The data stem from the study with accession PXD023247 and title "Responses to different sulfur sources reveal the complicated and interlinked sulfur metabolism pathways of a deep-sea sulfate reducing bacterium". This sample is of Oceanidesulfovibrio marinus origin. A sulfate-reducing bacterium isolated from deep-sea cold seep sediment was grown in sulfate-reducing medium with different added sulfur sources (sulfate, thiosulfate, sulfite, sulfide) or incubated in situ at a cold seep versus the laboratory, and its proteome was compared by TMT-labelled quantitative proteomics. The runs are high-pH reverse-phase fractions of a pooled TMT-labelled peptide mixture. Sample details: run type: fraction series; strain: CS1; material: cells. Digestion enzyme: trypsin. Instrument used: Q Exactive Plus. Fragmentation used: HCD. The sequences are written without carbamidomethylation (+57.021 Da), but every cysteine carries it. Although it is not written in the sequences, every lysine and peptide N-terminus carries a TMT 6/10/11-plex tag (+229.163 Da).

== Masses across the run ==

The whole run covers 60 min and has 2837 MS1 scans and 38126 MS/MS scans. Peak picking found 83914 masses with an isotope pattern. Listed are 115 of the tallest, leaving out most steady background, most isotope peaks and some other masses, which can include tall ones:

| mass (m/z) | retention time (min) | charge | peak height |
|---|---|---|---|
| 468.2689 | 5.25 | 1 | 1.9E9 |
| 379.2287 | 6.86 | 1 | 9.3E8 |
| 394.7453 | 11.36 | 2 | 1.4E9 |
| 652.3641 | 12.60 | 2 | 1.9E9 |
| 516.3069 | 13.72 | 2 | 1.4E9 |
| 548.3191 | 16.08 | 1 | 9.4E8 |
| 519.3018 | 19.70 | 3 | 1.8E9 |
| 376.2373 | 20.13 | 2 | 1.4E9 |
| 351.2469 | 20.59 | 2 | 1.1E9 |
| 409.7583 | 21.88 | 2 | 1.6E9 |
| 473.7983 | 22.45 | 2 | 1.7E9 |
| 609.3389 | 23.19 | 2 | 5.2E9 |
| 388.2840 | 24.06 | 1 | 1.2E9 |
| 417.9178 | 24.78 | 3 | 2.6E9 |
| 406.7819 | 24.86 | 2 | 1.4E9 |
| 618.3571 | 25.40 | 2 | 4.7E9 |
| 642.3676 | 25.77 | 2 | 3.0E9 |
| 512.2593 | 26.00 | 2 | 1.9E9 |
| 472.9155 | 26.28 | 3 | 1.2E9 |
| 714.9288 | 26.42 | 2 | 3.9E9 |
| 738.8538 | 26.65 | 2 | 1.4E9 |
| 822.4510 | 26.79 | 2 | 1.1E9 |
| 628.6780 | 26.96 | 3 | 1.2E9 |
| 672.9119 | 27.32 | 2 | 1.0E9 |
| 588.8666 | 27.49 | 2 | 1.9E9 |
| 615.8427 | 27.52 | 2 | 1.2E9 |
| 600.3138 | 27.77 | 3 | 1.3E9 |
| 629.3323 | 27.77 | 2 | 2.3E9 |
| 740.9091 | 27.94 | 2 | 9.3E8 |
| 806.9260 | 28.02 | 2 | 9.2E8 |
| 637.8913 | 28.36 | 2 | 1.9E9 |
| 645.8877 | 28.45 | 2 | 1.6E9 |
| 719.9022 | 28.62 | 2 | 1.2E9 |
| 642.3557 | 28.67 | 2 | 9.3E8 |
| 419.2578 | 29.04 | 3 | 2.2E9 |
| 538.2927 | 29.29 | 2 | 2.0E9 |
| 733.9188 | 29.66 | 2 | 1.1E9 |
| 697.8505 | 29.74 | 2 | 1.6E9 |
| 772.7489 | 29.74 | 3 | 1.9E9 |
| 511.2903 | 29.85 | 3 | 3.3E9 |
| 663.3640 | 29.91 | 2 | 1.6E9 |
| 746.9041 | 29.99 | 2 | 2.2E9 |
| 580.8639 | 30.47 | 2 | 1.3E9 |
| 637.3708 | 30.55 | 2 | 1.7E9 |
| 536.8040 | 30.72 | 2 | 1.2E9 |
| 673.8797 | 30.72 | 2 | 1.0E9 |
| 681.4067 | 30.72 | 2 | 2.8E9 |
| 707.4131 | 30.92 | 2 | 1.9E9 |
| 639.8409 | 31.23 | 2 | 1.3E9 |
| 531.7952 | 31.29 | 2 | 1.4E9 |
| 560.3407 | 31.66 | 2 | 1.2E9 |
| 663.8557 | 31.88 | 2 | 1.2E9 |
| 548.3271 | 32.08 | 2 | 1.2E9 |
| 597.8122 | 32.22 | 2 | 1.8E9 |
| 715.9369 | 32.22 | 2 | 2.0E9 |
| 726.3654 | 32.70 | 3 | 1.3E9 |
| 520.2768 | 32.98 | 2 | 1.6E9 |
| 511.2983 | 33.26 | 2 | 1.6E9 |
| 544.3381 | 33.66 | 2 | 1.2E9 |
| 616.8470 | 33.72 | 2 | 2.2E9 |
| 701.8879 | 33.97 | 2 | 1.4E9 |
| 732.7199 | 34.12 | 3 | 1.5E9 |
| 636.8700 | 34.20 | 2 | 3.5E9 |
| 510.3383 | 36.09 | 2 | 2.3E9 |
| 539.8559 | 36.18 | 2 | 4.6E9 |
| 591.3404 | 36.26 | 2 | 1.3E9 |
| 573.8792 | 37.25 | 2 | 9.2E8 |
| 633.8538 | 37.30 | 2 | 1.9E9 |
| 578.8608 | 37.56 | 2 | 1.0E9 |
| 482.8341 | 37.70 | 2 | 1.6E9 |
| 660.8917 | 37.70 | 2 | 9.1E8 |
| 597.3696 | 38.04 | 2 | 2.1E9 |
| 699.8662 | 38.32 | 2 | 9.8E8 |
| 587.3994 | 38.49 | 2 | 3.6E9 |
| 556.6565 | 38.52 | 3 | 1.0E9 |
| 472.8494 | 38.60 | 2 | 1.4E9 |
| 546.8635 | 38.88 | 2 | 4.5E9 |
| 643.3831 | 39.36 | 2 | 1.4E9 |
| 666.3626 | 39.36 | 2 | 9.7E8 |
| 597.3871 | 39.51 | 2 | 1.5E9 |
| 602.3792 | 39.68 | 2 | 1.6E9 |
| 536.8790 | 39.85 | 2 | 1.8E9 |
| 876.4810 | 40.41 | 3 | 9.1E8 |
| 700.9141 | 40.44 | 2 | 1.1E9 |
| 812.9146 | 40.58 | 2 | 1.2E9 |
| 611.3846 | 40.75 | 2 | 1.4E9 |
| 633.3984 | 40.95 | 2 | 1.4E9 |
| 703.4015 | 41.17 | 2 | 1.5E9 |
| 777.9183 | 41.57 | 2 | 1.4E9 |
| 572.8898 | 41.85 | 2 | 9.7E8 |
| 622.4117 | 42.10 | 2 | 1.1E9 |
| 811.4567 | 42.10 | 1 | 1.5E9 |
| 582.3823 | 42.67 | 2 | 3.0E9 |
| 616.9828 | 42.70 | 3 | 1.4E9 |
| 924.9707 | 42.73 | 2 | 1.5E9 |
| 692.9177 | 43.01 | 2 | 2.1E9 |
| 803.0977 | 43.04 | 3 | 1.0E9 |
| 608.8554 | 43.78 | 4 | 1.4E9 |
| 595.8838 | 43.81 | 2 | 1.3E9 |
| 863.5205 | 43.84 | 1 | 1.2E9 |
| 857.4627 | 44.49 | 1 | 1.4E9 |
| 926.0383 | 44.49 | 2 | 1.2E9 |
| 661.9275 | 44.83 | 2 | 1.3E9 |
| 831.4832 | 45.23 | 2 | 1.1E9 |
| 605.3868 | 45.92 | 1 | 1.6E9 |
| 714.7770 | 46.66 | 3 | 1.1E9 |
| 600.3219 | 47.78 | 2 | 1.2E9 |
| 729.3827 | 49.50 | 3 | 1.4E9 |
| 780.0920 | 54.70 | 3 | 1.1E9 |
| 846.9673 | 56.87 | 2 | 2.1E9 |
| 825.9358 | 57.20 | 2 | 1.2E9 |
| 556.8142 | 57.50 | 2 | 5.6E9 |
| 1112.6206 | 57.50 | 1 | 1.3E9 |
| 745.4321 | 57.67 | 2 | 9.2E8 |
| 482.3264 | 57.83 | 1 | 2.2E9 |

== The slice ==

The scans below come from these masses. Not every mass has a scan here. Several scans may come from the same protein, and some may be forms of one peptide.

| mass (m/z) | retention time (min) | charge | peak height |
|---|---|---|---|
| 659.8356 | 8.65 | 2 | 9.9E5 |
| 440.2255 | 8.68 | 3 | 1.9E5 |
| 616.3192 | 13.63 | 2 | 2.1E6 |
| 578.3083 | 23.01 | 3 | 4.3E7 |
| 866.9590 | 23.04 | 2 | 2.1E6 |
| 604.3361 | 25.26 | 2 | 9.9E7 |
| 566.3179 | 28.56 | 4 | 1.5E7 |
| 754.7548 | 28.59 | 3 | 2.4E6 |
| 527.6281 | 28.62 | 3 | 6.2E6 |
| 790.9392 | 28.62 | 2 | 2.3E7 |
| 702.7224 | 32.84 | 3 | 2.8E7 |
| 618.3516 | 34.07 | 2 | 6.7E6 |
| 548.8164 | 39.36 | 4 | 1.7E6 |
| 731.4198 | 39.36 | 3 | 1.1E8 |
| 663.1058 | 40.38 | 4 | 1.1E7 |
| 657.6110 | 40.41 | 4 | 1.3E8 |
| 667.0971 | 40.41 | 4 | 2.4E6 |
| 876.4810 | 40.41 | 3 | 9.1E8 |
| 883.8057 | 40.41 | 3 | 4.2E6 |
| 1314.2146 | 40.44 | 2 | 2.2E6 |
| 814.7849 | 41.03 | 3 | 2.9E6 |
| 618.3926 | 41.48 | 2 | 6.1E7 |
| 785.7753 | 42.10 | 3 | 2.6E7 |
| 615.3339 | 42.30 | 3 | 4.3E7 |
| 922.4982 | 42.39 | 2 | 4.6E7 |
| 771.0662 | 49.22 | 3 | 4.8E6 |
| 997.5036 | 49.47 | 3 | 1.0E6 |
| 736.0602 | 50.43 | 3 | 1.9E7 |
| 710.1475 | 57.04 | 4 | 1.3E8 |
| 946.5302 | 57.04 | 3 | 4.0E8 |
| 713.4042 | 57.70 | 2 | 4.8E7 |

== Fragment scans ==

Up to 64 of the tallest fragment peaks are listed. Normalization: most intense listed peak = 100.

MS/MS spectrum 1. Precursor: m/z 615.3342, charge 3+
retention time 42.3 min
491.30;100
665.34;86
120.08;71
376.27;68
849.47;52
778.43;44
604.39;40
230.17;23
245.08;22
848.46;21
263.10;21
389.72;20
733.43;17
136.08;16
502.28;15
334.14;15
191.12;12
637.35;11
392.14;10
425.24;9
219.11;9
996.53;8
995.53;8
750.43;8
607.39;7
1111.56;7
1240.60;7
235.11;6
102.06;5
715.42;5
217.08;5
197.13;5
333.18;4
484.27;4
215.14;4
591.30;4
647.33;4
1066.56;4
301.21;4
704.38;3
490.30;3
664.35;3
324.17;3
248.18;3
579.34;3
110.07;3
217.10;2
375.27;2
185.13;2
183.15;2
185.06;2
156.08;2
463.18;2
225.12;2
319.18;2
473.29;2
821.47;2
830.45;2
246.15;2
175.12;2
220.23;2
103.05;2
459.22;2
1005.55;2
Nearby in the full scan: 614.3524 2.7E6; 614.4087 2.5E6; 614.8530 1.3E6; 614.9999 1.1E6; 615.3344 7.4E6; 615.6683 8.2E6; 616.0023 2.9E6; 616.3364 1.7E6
Marked peaks:
mz,ion
376.27,y1
491.30,y2
246.15,y2++
604.39,y3
733.43,y4
848.46,y5
995.53,y6
1066.56,y7
301.21,b1
502.28,b4
665.34,b5
778.43,b6
849.47,b7
996.53,b8
1111.56,b9
1240.60,b10
473.29,y2-H2O
715.42,y4-H2O
830.45,y5-H2O
484.27,b4-H2O
647.33,b5-H2O
637.35,a5
750.43,a6
821.47,a7
185.13,int IA
191.12,int AF-CO
217.08,int DE-CO
219.11,int AF
235.11,int FD-CO
245.08,int DE
263.10,int FD
334.14,int AFD
392.14,int FDE
463.18,int AFDE
102.06,imm E
120.08,imm F
136.08,imm Y
230.17,tag ion
Proposed peptides:
#1 AGGSYIAFDEIDK, 99%

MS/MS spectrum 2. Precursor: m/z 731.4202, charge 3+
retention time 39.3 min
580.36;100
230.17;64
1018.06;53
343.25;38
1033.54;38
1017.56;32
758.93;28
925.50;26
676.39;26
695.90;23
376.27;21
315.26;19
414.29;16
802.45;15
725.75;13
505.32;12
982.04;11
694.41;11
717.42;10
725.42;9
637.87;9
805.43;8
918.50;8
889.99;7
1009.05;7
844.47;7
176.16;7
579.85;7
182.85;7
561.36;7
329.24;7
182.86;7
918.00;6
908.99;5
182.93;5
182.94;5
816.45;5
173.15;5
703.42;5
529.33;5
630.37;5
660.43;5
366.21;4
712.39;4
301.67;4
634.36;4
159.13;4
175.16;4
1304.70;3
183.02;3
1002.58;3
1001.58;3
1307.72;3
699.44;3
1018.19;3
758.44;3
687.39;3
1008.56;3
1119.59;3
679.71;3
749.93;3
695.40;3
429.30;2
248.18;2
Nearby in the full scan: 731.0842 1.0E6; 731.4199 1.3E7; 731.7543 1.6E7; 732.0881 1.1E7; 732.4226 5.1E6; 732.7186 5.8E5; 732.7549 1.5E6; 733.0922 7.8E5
Marked peaks:
mz,ion
376.27,y1
505.32,y2
634.36,y3
366.21,y4++
802.45,y5
580.36,y6++
637.87,y7++
694.41,y8++
758.93,y9++
816.45,y10++
889.99,y11++
925.50,y12++
343.25,b1
414.29,b2
561.36,b3
676.39,b4
805.43,b5
1033.54,b7
695.90,b8++
844.47,b11++
908.99,b12++
749.93,y9-H2O++
687.39,b8-NH3++
315.26,a1
725.42,precursor-H2O+++
725.75,precursor-NH3+++
429.30,int KA
230.17,tag ion
Proposed peptides:
#1 IAFDEIDKAPEEK, 99%

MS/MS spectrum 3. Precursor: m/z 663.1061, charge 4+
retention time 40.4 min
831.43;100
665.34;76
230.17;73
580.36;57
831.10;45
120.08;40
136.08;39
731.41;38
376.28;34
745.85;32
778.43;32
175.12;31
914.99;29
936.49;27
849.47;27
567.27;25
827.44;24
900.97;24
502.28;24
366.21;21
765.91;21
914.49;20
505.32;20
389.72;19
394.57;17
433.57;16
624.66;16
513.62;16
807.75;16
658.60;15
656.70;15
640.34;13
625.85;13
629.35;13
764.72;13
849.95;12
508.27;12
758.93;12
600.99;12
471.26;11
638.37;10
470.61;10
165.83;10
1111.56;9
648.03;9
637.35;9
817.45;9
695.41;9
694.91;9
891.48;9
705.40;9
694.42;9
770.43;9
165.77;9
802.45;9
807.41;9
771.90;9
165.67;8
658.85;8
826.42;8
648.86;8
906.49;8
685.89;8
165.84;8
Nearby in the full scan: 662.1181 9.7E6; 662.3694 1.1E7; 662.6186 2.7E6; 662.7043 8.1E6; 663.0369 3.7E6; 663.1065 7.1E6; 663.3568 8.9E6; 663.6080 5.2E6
Marked peaks: no assignments
Proposed peptides: unknown

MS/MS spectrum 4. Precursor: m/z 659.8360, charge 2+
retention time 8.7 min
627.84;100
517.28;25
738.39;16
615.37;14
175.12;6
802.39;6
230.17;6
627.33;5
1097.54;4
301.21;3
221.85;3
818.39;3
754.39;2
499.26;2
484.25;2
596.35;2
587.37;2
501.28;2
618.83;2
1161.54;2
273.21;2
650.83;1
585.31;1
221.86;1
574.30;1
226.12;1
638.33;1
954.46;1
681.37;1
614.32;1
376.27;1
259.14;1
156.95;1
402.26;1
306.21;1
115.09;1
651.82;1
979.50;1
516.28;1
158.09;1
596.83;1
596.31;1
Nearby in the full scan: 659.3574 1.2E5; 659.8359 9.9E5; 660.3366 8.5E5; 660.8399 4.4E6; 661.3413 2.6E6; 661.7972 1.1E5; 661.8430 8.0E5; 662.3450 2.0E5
Marked peaks:
mz,ion
175.12,y1
501.28,y4
802.39,y7
301.21,b1
402.26,b2
517.28,b3
574.30,b4
818.39,b6
158.09,y1-NH3
259.14,y2-NH3
484.25,y4-NH3
681.37,y6-CH4SO
738.39,y7-CH4SO
954.46,y9-CH4SO
499.26,b3-H2O
754.39,b6-CH4SO
979.50,b8-CH4SO
273.21,a1
627.84,precursor-CH4SO++
650.83,precursor-H2O++
230.17,tag ion
Proposed peptides:
#1 ATDGPM[+15.9949]PQTR, 98%

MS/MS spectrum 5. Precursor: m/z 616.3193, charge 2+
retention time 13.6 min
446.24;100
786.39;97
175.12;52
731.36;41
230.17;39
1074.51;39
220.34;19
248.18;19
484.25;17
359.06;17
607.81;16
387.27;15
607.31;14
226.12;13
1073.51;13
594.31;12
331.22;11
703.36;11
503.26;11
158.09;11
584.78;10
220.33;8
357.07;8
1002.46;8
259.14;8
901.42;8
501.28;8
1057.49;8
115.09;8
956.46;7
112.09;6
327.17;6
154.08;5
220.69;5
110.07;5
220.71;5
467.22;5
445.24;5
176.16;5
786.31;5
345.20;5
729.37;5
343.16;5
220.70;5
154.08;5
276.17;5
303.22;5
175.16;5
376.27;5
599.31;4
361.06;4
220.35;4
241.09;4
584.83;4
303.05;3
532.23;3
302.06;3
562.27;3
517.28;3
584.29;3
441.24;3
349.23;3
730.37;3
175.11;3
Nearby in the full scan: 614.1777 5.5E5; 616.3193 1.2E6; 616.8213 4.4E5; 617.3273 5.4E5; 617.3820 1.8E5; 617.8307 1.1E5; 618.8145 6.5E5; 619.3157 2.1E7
Relative to scan 4, this peptide measures about 87.03 Da lighter. Recurring here: scan 4's y1 and y4. Shifted by that mass: scan 4's b6 to 731.36 (b5 here).
Marked peaks:
mz,ion
175.12,y1
276.17,y2
501.28,y4
729.37,y6
786.39,y7
901.42,y8
331.22,b1
446.24,b2
503.26,b3
731.36,b5
956.46,b7
158.09,y1-NH3
259.14,y2-NH3
484.25,y4-NH3
303.22,a1
703.36,a5
607.31,precursor-H2O++
226.12,int PQ
327.17,int PQT
112.09,imm R-NH3
230.17,tag ion
607.81,precursor-H2O++ isotope
Proposed peptides:
#1 TDGPMPQTR, 99%

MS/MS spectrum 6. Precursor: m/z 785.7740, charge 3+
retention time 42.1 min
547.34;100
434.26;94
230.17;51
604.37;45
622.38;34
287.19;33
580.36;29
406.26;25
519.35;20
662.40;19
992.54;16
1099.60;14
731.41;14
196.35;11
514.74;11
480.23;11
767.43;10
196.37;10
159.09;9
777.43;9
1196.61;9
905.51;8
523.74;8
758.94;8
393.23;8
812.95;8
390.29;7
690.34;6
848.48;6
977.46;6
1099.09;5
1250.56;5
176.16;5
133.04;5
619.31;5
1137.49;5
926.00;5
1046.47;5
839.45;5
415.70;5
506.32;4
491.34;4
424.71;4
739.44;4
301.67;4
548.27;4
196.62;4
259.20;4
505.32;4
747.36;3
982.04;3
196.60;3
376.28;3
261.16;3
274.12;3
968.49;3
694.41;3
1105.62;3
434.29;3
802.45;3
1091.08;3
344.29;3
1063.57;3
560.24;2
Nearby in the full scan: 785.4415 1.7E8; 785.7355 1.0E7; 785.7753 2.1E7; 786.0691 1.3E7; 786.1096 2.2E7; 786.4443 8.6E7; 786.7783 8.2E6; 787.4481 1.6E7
Against scan 2, the neutral mass is about 163.06 Da heavier. The peaks in common include that scan's y1, y2, y5, y6++, y8++ and y9++. Moved by the same mass, divided by the ion's charge: that scan's b1 to 506.32 (b2 here), b4 to 839.45 (b5 here), b5 to 968.49 (b6 here), b7 to 1196.61 (b8 here), b8++ to 777.43 (b9++ here).
Marked peaks:
mz,ion
376.28,y1
505.32,y2
731.41,y4
802.45,y5
580.36,y6++
694.41,y8++
758.94,y9++
982.04,y13++
393.23,b1
506.32,b2
839.45,b5
968.49,b6
1196.61,b8
777.43,b9++
812.95,b10++
926.00,b12++
1063.57,b7-H2O
230.17,tag ion
Proposed peptides:
#1 YIAFDEIDKAPEEK, 99%

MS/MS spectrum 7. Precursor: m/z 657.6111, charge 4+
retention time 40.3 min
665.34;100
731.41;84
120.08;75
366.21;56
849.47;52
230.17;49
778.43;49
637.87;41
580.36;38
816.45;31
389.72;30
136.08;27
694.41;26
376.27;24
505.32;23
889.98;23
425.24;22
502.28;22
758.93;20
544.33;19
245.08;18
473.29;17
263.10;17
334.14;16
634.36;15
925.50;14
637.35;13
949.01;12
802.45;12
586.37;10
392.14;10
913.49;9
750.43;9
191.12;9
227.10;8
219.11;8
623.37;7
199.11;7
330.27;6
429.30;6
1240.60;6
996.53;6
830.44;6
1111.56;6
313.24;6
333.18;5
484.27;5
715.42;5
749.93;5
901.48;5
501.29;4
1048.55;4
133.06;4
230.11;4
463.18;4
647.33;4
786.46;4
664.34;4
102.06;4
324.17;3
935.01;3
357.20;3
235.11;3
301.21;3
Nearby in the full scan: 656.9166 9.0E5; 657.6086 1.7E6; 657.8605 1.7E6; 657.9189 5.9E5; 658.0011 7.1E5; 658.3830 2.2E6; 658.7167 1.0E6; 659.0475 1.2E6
Against scan 6, this peptide measures about 272.12 Da heavier. The peaks in common include scan 6's y1, y2, y4, y5, y6++, y8++ and y9++. Shifted by that mass, divided by the ion's charge: that scan's b1 to 665.34 (b5 here), b2 to 778.43 (b6 here), b5 to 1111.56 (b9 here), b6 to 1240.60 (b10 here), b9++ to 913.49 (b13++ here).
Marked peaks:
mz,ion
376.27,y1
505.32,y2
634.36,y3
731.41,y4
366.21,y4++
802.45,y5
580.36,y6++
637.87,y7++
694.41,y8++
758.93,y9++
816.45,y10++
889.98,y11++
925.50,y12++
301.21,b1
502.28,b4
665.34,b5
778.43,b6
849.47,b7
996.53,b8
1111.56,b9
1240.60,b10
913.49,b13++
949.01,b14++
357.20,y4-H2O++
749.93,y9-H2O++
484.27,b4-H2O
647.33,b5-H2O
637.35,a5
750.43,a6
191.12,int AF-CO
199.11,int PE-CO
219.11,int AF
227.10,int PE
235.11,int FD-CO
245.08,int DE
263.10,int FD
334.14,int AFD
392.14,int FDE
429.30,int KA
463.18,int AFDE
473.29,int DK
544.33,int DKA
586.37,int IDK
715.42,int EIDK
102.06,imm E
120.08,imm F
136.08,imm Y
230.17,tag ion
Proposed peptides:
#1 AGGSYIAFDEIDKAPEEK, 99%

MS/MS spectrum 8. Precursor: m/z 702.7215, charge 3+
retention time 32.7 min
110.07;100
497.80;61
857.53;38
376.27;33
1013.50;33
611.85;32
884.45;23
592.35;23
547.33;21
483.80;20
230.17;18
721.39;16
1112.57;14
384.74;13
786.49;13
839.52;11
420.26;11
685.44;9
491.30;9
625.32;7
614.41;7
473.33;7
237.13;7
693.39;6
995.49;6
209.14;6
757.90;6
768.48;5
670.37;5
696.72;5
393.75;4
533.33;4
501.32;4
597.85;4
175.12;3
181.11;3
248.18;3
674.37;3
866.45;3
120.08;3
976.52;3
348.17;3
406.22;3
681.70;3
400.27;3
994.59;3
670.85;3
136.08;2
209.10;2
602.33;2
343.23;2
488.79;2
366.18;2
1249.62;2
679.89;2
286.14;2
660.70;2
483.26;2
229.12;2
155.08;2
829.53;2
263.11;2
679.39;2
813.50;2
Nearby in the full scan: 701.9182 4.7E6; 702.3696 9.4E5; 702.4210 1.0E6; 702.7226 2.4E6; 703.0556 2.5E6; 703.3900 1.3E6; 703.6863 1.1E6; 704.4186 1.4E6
Marked peaks:
mz,ion
376.27,y1
491.30,y2
592.35,y3
721.39,y4
884.45,y5
1013.50,y6
1112.57,y7
1249.62,y8
625.32,y8++
400.27,b2
501.32,b3
614.41,b4
685.44,b5
786.49,b6
857.53,b7
994.59,b8
497.80,b8++
547.33,b9++
611.85,b10++
693.39,b11++
757.90,b12++
866.45,y5-H2O
995.49,y6-H2O
768.48,b6-H2O
839.52,b7-H2O
488.79,b8-H2O++
473.33,a3
829.53,a7
696.72,precursor-H2O+++
181.11,int AH-CO
209.10,int AH
209.14,int HV-CO
229.12,int VE
237.13,int HV
348.17,int HVE-H2O
366.18,int HVE
110.07,imm H
136.08,imm Y
230.17,tag ion
Proposed peptides:
#1 GITIATAHVEYETDK, 99%

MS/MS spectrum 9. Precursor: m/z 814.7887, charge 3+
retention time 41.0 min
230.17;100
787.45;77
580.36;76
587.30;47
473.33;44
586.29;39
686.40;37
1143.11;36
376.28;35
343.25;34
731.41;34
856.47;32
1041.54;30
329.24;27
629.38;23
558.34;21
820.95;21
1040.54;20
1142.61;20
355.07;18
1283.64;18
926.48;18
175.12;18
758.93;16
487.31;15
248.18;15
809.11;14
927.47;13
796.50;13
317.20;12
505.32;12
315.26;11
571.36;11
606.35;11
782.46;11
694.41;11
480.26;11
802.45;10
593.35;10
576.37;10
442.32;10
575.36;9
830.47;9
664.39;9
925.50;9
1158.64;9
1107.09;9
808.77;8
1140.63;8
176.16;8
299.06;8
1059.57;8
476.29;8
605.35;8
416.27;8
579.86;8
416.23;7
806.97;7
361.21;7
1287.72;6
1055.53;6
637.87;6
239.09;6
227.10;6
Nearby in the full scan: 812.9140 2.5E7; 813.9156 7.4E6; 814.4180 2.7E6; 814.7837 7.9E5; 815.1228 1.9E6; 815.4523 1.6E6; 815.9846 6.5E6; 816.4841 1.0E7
Compared with scan 6, the neutral mass is about 87.04 Da heavier. Recurring here: scan 6's y1, y2, y4, y5, y6++, y8++ and y9++. Moved by the same mass: scan 6's b1 to 480.26 (b2 here), b2 to 593.35 (b3 here), b5 to 926.48 (b6 here), b6 to 1055.53 (b7 here), b8 to 1283.64 (b9 here).
Marked peaks:
mz,ion
376.28,y1
505.32,y2
731.41,y4
802.45,y5
580.36,y6++
637.87,y7++
694.41,y8++
758.93,y9++
925.50,y12++
317.20,b1
480.26,b2
593.35,b3
664.39,b4
926.48,b6
1055.53,b7
1283.64,b9
820.95,b10++
856.47,b11++
487.31,y2-H2O
809.11,precursor-NH3+++
230.17,tag ion
Proposed peptides:
#1 SYIAFDEIDKAPEEK, 99%

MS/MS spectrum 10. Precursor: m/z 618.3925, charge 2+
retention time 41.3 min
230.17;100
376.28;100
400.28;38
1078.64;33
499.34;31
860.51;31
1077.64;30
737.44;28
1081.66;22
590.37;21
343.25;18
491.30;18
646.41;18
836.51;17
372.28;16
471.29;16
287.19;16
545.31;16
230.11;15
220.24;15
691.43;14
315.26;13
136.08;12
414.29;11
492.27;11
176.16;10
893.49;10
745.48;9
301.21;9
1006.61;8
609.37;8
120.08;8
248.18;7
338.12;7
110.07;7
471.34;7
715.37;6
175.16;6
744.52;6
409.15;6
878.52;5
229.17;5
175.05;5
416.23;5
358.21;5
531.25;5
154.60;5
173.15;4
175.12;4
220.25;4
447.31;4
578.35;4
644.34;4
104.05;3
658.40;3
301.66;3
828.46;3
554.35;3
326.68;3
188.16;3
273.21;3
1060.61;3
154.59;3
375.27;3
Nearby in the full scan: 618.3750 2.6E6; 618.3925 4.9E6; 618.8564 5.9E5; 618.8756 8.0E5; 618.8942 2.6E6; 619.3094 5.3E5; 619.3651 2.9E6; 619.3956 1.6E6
Marked peaks:
mz,ion
376.28,y1
491.30,y2
590.37,y3
737.44,y4
836.51,y5
287.19,b1
400.28,b2
499.34,b3
646.41,b4
745.48,b5
860.51,b6
372.28,a2
471.34,a3
120.08,imm F
230.17,tag ion
Proposed peptides:
#1 GLVFVDK, 99%

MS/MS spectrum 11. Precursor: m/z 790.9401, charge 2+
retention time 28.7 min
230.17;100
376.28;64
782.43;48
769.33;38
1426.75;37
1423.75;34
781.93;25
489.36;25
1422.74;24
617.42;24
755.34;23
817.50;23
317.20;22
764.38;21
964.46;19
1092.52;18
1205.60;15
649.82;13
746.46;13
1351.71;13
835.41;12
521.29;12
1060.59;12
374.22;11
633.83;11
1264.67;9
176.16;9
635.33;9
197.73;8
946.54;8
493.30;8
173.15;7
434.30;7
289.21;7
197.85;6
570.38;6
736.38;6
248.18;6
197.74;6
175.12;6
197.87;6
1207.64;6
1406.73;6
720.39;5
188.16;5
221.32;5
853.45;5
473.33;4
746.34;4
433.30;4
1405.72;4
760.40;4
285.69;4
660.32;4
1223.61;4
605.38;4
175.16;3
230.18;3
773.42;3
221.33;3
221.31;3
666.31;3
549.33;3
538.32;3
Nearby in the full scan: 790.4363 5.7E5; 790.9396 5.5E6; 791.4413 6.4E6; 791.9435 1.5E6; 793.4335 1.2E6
Marked peaks:
mz,ion
376.28,y1
489.36,y2
617.42,y3
746.46,y4
817.50,y5
946.54,y6
1060.59,y7
1264.67,y9
317.20,b1
374.22,b2
521.29,b3
635.33,b4
764.38,b5
835.41,b6
964.46,b7
1092.52,b8
1205.60,b9
289.21,a1
493.30,a3
736.38,a5
781.93,precursor-H2O++
782.43,precursor-NH3++
230.17,tag ion
Proposed peptides:
#1 SGFNEAEQLK, 99%

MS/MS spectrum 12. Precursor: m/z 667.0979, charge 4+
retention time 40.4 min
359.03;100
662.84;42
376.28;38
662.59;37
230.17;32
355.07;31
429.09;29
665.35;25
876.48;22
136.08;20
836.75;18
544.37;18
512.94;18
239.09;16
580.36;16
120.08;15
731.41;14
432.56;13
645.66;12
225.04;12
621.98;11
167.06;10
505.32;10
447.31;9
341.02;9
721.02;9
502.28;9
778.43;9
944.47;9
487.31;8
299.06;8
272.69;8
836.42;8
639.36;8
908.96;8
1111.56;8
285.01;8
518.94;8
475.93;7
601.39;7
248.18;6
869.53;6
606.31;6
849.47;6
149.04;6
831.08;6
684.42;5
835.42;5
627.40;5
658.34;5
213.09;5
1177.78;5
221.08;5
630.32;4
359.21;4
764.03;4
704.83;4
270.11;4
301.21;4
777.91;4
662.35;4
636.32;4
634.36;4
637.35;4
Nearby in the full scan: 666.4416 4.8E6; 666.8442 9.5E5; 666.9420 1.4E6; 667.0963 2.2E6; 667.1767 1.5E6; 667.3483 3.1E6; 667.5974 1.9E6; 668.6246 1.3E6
Relative to scan 7, the neutral mass is about 37.95 Da heavier. Shared peaks include that scan's b6, b7, b9, y1, y2, y3, y4 and y6++. Moved by the same mass, divided by the ion's charge: scan 7's y9++ to 777.91, y10++ to 835.42, y11++ to 908.96, y12++ to 944.47.
Marked peaks:
mz,ion
376.28,y1
505.32,y2
634.36,y3
731.41,y4
580.36,y6++
475.93,y8+++
777.91,y9++
518.94,y9+++
835.42,y10++
908.96,y11++
606.31,y11+++
944.47,y12++
301.21,b1
502.28,b4
665.35,b5
778.43,b6
849.47,b7
1111.56,b9
487.31,y2-H2O
637.35,a5
662.59,precursor-H2O++++
662.84,precursor-NH3++++
120.08,imm F
136.08,imm Y
230.17,tag ion
Proposed peptides:
#1 AGGSYIAFDEIDKAPEEK with a calcium ion in place of two protons (+37.947 Da); the site is not settled, 90%

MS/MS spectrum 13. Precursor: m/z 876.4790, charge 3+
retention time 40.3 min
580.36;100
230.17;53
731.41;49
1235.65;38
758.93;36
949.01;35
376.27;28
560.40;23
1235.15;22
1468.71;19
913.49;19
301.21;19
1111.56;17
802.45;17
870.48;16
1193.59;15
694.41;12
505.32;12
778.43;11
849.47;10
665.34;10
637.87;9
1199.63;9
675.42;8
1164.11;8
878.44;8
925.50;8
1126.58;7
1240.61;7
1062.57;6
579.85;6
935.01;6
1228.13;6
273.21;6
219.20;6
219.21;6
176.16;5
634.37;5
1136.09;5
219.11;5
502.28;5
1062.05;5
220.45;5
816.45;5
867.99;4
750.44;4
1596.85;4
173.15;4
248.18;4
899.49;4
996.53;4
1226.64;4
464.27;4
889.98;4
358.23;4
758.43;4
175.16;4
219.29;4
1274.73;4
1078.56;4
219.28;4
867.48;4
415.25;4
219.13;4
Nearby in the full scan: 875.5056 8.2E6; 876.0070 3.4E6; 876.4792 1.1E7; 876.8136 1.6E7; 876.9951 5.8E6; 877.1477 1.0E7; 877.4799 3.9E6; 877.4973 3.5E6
The same neutral mass as scan 7, in a different charge state and at about the same time. Recurring here: that scan's y5, y6++, y7++, y8++, y9++, y10++, y11++ and y12++.
Marked peaks:
mz,ion
376.27,y1
505.32,y2
731.41,y4
802.45,y5
580.36,y6++
1274.73,y7
637.87,y7++
694.41,y8++
758.93,y9++
816.45,y10++
889.98,y11++
925.50,y12++
1164.11,y17++
301.21,b1
358.23,b2
415.25,b3
502.28,b4
665.34,b5
778.43,b6
849.47,b7
996.53,b8
1111.56,b9
1240.61,b10
1468.71,b12
913.49,b13++
949.01,b14++
1062.05,b16++
1126.58,b17++
273.21,a1
750.44,a6
870.48,precursor-H2O+++
219.11,int AF
230.17,tag ion
Proposed peptides:
#1 AGGSYIAFDEIDKAPEEK, 99%

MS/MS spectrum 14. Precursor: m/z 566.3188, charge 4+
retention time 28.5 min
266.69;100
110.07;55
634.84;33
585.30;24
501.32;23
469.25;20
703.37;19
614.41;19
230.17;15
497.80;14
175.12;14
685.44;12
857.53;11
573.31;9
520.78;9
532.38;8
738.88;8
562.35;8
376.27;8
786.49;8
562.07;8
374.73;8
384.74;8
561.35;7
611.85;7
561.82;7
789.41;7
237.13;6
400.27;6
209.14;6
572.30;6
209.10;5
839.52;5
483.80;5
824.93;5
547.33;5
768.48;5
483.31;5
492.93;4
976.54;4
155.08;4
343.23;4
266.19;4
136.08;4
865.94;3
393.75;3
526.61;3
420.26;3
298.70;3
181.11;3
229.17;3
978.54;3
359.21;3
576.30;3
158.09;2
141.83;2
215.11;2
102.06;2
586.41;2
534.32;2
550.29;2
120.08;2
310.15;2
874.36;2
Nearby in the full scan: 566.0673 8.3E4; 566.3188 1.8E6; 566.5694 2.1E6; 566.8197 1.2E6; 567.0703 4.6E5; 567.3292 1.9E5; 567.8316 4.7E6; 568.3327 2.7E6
Relative to scan 8, this peptide measures about 156.10 Da heavier. Recurring here: scan 8's b3, b4, b5, b6, b7, b8++, b9++ and b10++. Shifted by that mass, divided by the ion's charge: scan 8's y1 to 532.38 (y2 here), y8++ to 703.37 (y9++ here).
Marked peaks:
mz,ion
175.12,y1
532.38,y2
266.69,y2++
374.73,y4++
520.78,y6++
585.30,y7++
634.84,y8++
703.37,y9++
469.25,y9+++
738.88,y10++
492.93,y10+++
789.41,y11++
526.61,y11+++
824.93,y12++
550.29,y12+++
400.27,b2
501.32,b3
614.41,b4
685.44,b5
786.49,b6
857.53,b7
497.80,b8++
547.33,b9++
611.85,b10++
865.94,b14++
158.09,y1-NH3
576.30,y7-H2O++
483.31,b3-H2O
768.48,b6-H2O
839.52,b7-H2O
586.41,a4
561.82,precursor-H2O++++
181.11,int AH-CO
209.10,int AH
209.14,int HV-CO
237.13,int HV
310.15,int TAH
102.06,imm E
110.07,imm H
136.08,imm Y
230.17,tag ion
562.07,precursor-H2O++++ isotope
Proposed peptides:
#1 GITIATAHVEYETDKR, 99%

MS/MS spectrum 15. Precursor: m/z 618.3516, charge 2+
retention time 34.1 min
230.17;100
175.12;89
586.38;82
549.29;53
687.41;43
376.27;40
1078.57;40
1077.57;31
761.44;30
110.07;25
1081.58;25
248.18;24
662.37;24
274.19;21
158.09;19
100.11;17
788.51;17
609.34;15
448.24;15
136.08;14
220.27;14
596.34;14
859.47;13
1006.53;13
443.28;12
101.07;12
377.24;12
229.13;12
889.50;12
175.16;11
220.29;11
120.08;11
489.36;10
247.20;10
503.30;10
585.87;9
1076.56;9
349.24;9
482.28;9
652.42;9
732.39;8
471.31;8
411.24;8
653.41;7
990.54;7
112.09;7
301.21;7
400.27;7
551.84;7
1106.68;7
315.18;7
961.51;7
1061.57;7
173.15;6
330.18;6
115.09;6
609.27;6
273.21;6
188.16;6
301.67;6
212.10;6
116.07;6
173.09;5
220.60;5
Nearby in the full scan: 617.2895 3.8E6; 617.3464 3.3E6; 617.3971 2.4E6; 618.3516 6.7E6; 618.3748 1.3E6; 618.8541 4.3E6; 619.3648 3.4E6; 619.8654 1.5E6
Marked peaks:
mz,ion
175.12,y1
687.41,y6
859.47,y8
377.24,b1
549.29,b3
662.37,b4
761.44,b5
889.50,b6
990.54,b7
158.09,y1-NH3
229.13,y2-NH3
330.18,y3-NH3
349.24,a1
609.34,precursor-H2O++
101.07,imm Q
112.09,imm R-NH3
120.08,imm F
230.17,tag ion
Proposed peptides:
#1 FGDLVQTAR, 99%

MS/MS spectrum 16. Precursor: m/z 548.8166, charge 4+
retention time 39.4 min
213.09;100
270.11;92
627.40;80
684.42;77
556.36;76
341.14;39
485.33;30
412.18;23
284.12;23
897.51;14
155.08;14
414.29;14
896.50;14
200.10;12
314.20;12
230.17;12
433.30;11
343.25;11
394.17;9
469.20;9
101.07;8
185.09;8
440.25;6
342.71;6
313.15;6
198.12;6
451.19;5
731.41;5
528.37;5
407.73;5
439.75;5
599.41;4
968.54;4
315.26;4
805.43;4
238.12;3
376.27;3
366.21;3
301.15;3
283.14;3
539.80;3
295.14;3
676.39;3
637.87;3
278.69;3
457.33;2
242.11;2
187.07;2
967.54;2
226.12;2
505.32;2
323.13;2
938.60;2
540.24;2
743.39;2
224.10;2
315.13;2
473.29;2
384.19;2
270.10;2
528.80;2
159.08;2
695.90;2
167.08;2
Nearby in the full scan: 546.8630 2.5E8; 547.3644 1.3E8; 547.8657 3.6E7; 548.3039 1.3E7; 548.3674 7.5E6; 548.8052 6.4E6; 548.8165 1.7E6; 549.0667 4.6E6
The same neutral mass as scan 2, at another charge and at about the same time. The peaks in common include that scan's b2, b4, b5, b8++, y1, y2, y4++ and y7++.
Marked peaks:
mz,ion
376.27,y1
505.32,y2
731.41,y4
366.21,y4++
637.87,y7++
343.25,b1
414.29,b2
676.39,b4
805.43,b5
695.90,b8++
315.26,a1
230.17,tag ion
Proposed peptides:
#1 IAFDEIDKAPEEK, 90%

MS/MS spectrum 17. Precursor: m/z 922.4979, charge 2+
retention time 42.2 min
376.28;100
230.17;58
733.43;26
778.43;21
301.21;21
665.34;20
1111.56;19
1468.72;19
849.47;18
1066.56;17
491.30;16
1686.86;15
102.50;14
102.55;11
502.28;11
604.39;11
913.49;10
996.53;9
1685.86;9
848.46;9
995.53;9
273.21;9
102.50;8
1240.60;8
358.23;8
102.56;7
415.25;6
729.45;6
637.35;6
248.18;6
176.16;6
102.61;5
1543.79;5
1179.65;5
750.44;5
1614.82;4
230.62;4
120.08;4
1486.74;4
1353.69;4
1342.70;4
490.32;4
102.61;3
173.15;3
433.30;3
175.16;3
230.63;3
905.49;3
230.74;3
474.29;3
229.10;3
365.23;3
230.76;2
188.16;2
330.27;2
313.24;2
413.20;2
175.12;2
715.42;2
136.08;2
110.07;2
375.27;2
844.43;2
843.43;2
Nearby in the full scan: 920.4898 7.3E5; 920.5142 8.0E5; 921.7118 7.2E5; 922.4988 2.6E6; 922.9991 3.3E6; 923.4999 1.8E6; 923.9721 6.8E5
The same neutral mass as scan 1, in a different charge state and at about the same time. Shared peaks include that scan's b10, y1, y2, y3, y4, y5, y6 and y7.
Marked peaks:
mz,ion
376.28,y1
491.30,y2
604.39,y3
733.43,y4
848.46,y5
995.53,y6
1066.56,y7
1179.65,y8
1342.70,y9
1543.79,y12
301.21,b1
358.23,b2
415.25,b3
502.28,b4
665.34,b5
778.43,b6
849.47,b7
996.53,b8
1111.56,b9
1240.60,b10
1353.69,b11
1468.72,b12
715.42,y4-H2O
273.21,a1
474.29,a4
637.35,a5
750.44,a6
913.49,precursor-H2O++
120.08,imm F
136.08,imm Y
230.17,tag ion
Proposed peptides:
#1 AGGSYIAFDEIDK, 99%

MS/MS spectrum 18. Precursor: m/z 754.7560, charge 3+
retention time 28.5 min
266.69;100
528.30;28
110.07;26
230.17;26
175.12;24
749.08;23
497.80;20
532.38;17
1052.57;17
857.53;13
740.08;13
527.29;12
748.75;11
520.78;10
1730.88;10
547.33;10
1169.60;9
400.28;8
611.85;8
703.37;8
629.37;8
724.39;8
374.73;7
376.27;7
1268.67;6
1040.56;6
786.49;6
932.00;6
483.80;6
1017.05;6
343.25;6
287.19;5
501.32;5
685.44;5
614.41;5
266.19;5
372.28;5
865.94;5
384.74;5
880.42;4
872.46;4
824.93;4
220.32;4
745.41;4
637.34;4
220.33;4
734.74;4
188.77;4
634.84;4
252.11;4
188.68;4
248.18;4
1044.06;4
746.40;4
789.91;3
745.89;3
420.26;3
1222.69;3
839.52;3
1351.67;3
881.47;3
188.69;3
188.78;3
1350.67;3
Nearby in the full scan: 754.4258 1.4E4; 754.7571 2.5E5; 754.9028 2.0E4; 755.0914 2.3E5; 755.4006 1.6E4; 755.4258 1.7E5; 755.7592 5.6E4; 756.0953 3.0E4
The same neutral mass as scan 14, at another charge and at about the same time. Recurring here: that scan's y1, y2, y2++, y4++, y6++, y8++, y9++ and y12++.
Marked peaks:
mz,ion
175.12,y1
532.38,y2
266.69,y2++
374.73,y4++
1040.56,y6
520.78,y6++
1169.60,y7
1268.67,y8
634.84,y8++
703.37,y9++
824.93,y12++
881.47,y13++
932.00,y14++
287.19,b1
400.28,b2
501.32,b3
614.41,b4
685.44,b5
786.49,b6
857.53,b7
497.80,b8++
547.33,b9++
1222.69,b10
611.85,b10++
1730.88,b14
865.94,b14++
872.46,y13-H2O++
839.52,b7-H2O
372.28,a2
748.75,precursor-H2O+++
749.08,precursor-NH3+++
110.07,imm H
230.17,tag ion
Proposed peptides:
#1 GITIATAHVEYETDKR, 99%

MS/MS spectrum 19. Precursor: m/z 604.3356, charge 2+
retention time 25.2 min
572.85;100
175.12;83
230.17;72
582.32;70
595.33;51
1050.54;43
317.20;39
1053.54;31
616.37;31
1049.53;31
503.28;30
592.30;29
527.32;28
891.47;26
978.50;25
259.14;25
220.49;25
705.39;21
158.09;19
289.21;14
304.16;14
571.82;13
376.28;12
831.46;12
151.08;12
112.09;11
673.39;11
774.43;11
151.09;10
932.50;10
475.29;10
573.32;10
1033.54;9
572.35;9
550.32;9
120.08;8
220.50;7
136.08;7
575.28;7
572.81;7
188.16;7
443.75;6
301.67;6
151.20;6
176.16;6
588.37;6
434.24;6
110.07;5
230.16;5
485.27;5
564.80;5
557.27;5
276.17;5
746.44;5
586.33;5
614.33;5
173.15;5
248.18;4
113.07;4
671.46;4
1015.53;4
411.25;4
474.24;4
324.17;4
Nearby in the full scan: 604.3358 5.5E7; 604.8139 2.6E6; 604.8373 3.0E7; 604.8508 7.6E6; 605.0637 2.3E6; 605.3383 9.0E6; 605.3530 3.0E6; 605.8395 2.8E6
Marked peaks:
mz,ion
175.12,y1
276.17,y2
434.24,y4
592.30,y6
705.39,y7
891.47,y8
317.20,b1
503.28,b2
616.37,b3
673.39,b4
774.43,b5
831.46,b6
932.50,b7
1033.54,b8
158.09,y1-NH3
259.14,y2-NH3
575.28,y6-NH3
485.27,b2-H2O
1015.53,b8-H2O
289.21,a1
475.29,a2
588.37,a3
746.44,a5
595.33,precursor-H2O++
112.09,imm R-NH3
230.17,tag ion
Proposed peptides:
#1 SWIGTGTTR, 99%

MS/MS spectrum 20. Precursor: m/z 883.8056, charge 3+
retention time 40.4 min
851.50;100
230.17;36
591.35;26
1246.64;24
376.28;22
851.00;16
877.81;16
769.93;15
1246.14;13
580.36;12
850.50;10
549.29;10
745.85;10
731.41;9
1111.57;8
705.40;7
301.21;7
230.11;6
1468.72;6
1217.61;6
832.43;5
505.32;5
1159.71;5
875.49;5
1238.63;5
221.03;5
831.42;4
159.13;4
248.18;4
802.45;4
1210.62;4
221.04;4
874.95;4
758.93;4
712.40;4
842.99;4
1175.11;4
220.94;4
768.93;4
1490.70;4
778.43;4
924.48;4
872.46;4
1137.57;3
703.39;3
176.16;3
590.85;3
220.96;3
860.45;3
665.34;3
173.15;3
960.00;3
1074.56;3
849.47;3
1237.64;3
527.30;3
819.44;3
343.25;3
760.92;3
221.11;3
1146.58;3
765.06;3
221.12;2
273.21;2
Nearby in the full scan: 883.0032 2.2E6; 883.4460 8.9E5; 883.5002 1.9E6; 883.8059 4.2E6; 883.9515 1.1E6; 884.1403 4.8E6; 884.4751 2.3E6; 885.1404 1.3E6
Relative to scan 7, the neutral mass is about 21.98 Da heavier. The peaks in common include that scan's b6, b7, b9, y1, y2, y4, y5 and y6++. Shifted by that mass, divided by the ion's charge: scan 7's b13++ to 924.48, b14++ to 960.00, y8++ to 705.40, y9++ to 769.93.
Marked peaks:
mz,ion
376.28,y1
505.32,y2
731.41,y4
802.45,y5
1159.71,y6
580.36,y6++
705.40,y8++
769.93,y9++
1074.56,y14++
1146.58,y16++
1175.11,y17++
301.21,b1
665.34,b5
778.43,b6
849.47,b7
1111.57,b9
1490.70,b12
924.48,b13++
960.00,b14++
1137.57,b17++
760.92,y9-H2O++
273.21,a1
877.81,precursor-H2O+++
230.17,tag ion
Proposed peptides:
#1 AGGSYIAFDEIDKAPEEK with a sodium ion in place of a proton (+21.982 Da); the site is not settled, 90%

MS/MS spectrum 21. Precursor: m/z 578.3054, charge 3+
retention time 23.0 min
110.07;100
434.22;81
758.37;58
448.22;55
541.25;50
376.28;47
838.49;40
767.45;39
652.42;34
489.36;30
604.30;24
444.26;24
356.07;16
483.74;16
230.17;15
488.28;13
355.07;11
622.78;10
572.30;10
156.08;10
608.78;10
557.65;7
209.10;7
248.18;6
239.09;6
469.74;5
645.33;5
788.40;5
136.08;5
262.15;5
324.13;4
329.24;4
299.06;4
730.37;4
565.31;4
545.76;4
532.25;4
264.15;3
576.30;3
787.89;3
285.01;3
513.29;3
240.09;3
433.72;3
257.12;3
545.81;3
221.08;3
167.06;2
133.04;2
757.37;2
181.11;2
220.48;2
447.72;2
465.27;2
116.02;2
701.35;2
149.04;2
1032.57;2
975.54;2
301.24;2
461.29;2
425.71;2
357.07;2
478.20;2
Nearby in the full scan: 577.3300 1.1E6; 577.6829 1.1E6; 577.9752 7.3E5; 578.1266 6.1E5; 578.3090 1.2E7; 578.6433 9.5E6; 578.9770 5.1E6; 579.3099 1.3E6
Marked peaks:
mz,ion
376.28,y1
489.36,y2
652.42,y3
767.45,y4
838.49,y5
975.54,y6
488.28,y6++
1032.57,y7
565.31,y8++
645.33,y9++
329.24,b1
444.26,b2
604.30,b3
701.35,b4
758.37,b5
448.22,b6++
483.74,b7++
541.25,b8++
622.78,b9++
532.25,b8-H2O++
301.24,a1
576.30,a3
730.37,a5
572.30,precursor-H2O+++
181.11,int HA-CO
209.10,int HA
324.13,int HAD
478.20,int PGHAD
110.07,imm H
133.04,imm C(cam)
136.08,imm Y
230.17,tag ion
Proposed peptides:
#1 VDCPGHADYIK, 90%

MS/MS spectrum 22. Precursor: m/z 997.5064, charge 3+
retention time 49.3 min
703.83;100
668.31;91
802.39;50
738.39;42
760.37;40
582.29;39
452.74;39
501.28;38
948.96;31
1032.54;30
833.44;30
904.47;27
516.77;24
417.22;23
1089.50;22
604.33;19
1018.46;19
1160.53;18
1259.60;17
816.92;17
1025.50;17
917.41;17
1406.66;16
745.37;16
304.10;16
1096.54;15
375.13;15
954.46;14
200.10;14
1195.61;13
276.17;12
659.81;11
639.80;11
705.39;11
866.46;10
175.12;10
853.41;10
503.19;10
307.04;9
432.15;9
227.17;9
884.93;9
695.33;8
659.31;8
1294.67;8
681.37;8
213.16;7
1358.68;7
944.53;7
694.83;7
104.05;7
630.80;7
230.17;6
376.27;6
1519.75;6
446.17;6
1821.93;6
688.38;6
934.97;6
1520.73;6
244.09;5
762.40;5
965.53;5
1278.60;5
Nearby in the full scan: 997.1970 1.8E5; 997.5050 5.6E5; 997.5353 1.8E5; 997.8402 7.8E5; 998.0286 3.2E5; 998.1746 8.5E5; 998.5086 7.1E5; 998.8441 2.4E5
Compared with scan 4, this peptide measures about 1671.84 Da heavier. Shared peaks include scan 4's y1, y4 and y7.
Marked peaks:
mz,ion
175.12,y1
276.17,y2
501.28,y4
745.37,y6
802.39,y7
917.41,y8
1018.46,y9
1089.50,y10
1160.53,y11
1259.60,y12
1358.68,y13
604.33,b3
762.40,b5
833.44,b6
904.47,b7
1032.54,b8
1278.60,b10
1406.66,b12
1519.75,b13
681.37,y6-CH4SO
738.39,y7-CH4SO
853.41,y8-CH4SO
954.46,y9-CH4SO
1025.50,y10-CH4SO
1096.54,y11-CH4SO
1195.61,y12-CH4SO
1294.67,y13-CH4SO
200.10,int GAA
244.09,int DGA
304.10,int MDG
375.13,int QMD
432.15,int QMDG
446.17,int AQMD
104.05,imm M
230.17,tag ion
Proposed peptides:
#1 NM[+15.9949]ITGAAQMDGAILVVAATDGPM[+15.9949]PQTR, 99%

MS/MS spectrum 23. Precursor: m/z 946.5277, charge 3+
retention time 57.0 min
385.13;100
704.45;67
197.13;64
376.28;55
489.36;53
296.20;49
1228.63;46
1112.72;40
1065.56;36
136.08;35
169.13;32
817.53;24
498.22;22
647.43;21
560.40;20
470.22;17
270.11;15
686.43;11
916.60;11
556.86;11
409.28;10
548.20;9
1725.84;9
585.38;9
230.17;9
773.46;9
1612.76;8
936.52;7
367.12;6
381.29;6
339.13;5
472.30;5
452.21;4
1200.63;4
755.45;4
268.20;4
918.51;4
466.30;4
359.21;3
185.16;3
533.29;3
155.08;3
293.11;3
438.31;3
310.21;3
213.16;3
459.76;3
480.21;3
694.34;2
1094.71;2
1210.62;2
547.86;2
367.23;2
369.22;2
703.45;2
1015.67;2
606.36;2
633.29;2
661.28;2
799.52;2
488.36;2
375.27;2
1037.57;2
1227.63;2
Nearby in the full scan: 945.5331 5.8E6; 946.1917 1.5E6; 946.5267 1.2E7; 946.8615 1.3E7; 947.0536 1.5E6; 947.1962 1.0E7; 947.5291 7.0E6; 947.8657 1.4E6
Marked peaks:
mz,ion
376.28,y1
489.36,y2
560.40,y3
647.43,y4
704.45,y5
817.53,y6
916.60,y7
1015.67,y8
1112.72,y9
556.86,y9++
359.21,b1
472.30,b2
585.38,b3
686.43,b4
773.46,b5
936.52,b6
1065.56,b7
1228.63,b8
1612.76,b12
1725.84,b13
799.52,y6-H2O
1094.71,y9-H2O
547.86,y9-H2O++
755.45,b5-H2O
918.51,b6-H2O
1210.62,b8-H2O
1037.57,a7
1200.63,a8
155.08,int PG
169.13,int PV-CO
185.16,int VL-CO
197.13,int PV
213.16,int VL
270.11,int PGD
293.11,int YE
296.20,int PVV
310.21,int IPV
385.13,int PGDD
409.28,int IPVV
466.30,int PVVLG
498.22,int PGDDI
136.08,imm Y
230.17,tag ion
Proposed peptides:
#1 ELLTSYEYPGDDIPVVLGSALK, 99%

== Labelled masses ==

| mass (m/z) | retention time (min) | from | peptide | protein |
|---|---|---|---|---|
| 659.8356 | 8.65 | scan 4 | ATDGPM[+15.9949]PQTR | tuf |
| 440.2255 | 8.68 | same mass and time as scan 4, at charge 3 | ATDGPM[+15.9949]PQTR | tuf |
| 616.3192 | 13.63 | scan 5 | TDGPMPQTR | tuf |
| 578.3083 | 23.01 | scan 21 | VDCPGHADYIK | tuf |
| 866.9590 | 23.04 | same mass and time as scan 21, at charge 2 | VDCPGHADYIK | tuf |
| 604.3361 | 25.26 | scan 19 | SWIGTGTTR | Tetratricopeptide repeat protein (A0ABX6NEQ6) |
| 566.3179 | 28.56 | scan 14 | GITIATAHVEYETDKR | tuf |
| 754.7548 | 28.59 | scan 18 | GITIATAHVEYETDKR | tuf |
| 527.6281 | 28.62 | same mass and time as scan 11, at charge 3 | SGFNEAEQLK | Tetratricopeptide repeat protein (A0ABX6NEQ6) |
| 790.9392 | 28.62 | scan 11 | SGFNEAEQLK | Tetratricopeptide repeat protein (A0ABX6NEQ6) |
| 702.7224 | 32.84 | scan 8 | GITIATAHVEYETDK | tuf |
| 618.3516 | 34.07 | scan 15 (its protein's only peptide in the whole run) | FGDLVQTAR | Glycosyltransferase family 9 protein (A0ABX6NEZ8) (rests on one peptide) |
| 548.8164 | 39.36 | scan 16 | IAFDEIDKAPEEK | tuf |
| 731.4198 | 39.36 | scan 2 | IAFDEIDKAPEEK | tuf |
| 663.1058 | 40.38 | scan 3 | unlabelled | - |
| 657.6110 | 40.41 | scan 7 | AGGSYIAFDEIDKAPEEK | tuf |
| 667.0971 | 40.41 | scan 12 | AGGSYIAFDEIDKAPEEK plus a calcium ion in place of two protons (+37.947 Da), site not determined | tuf |
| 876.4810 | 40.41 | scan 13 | AGGSYIAFDEIDKAPEEK | tuf |
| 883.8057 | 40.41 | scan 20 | AGGSYIAFDEIDKAPEEK plus a sodium ion in place of a proton (+21.982 Da), site not determined | tuf |
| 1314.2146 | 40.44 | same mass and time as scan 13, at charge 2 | AGGSYIAFDEIDKAPEEK | tuf |
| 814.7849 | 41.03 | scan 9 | SYIAFDEIDKAPEEK | tuf |
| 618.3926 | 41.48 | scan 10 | GLVFVDK | Tetratricopeptide repeat protein (A0ABX6NEQ6) |
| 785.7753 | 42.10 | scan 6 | YIAFDEIDKAPEEK | tuf |
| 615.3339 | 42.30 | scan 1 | AGGSYIAFDEIDK | tuf |
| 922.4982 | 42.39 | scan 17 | AGGSYIAFDEIDK | tuf |
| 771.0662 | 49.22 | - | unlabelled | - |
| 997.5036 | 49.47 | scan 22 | NM[+15.9949]ITGAAQMDGAILVVAATDGPM[+15.9949]PQTR | tuf |
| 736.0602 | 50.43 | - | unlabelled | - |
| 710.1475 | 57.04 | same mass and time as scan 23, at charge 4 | ELLTSYEYPGDDIPVVLGSALK | tuf |
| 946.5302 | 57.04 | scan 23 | ELLTSYEYPGDDIPVVLGSALK | tuf |
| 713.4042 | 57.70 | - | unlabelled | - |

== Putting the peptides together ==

- Scans 1, 2, 4, 5, 6, 7, 8, 9, 12, 13, 14, 16, 17, 18, 20, 21, 22 and 23: 12 peptides of Elongation factor Tu (tuf, A0ABX6NCX7). These scans cover residues 40-57, 60-75, 80-117 and 156-177 of its 397 residues.
- Scans 10, 11 and 19: 3 peptides of Tetratricopeptide repeat protein (E8L03_09175, A0ABX6NEQ6). These scans cover residues 21-29, 217-223 and 229-238 of its 249 residues.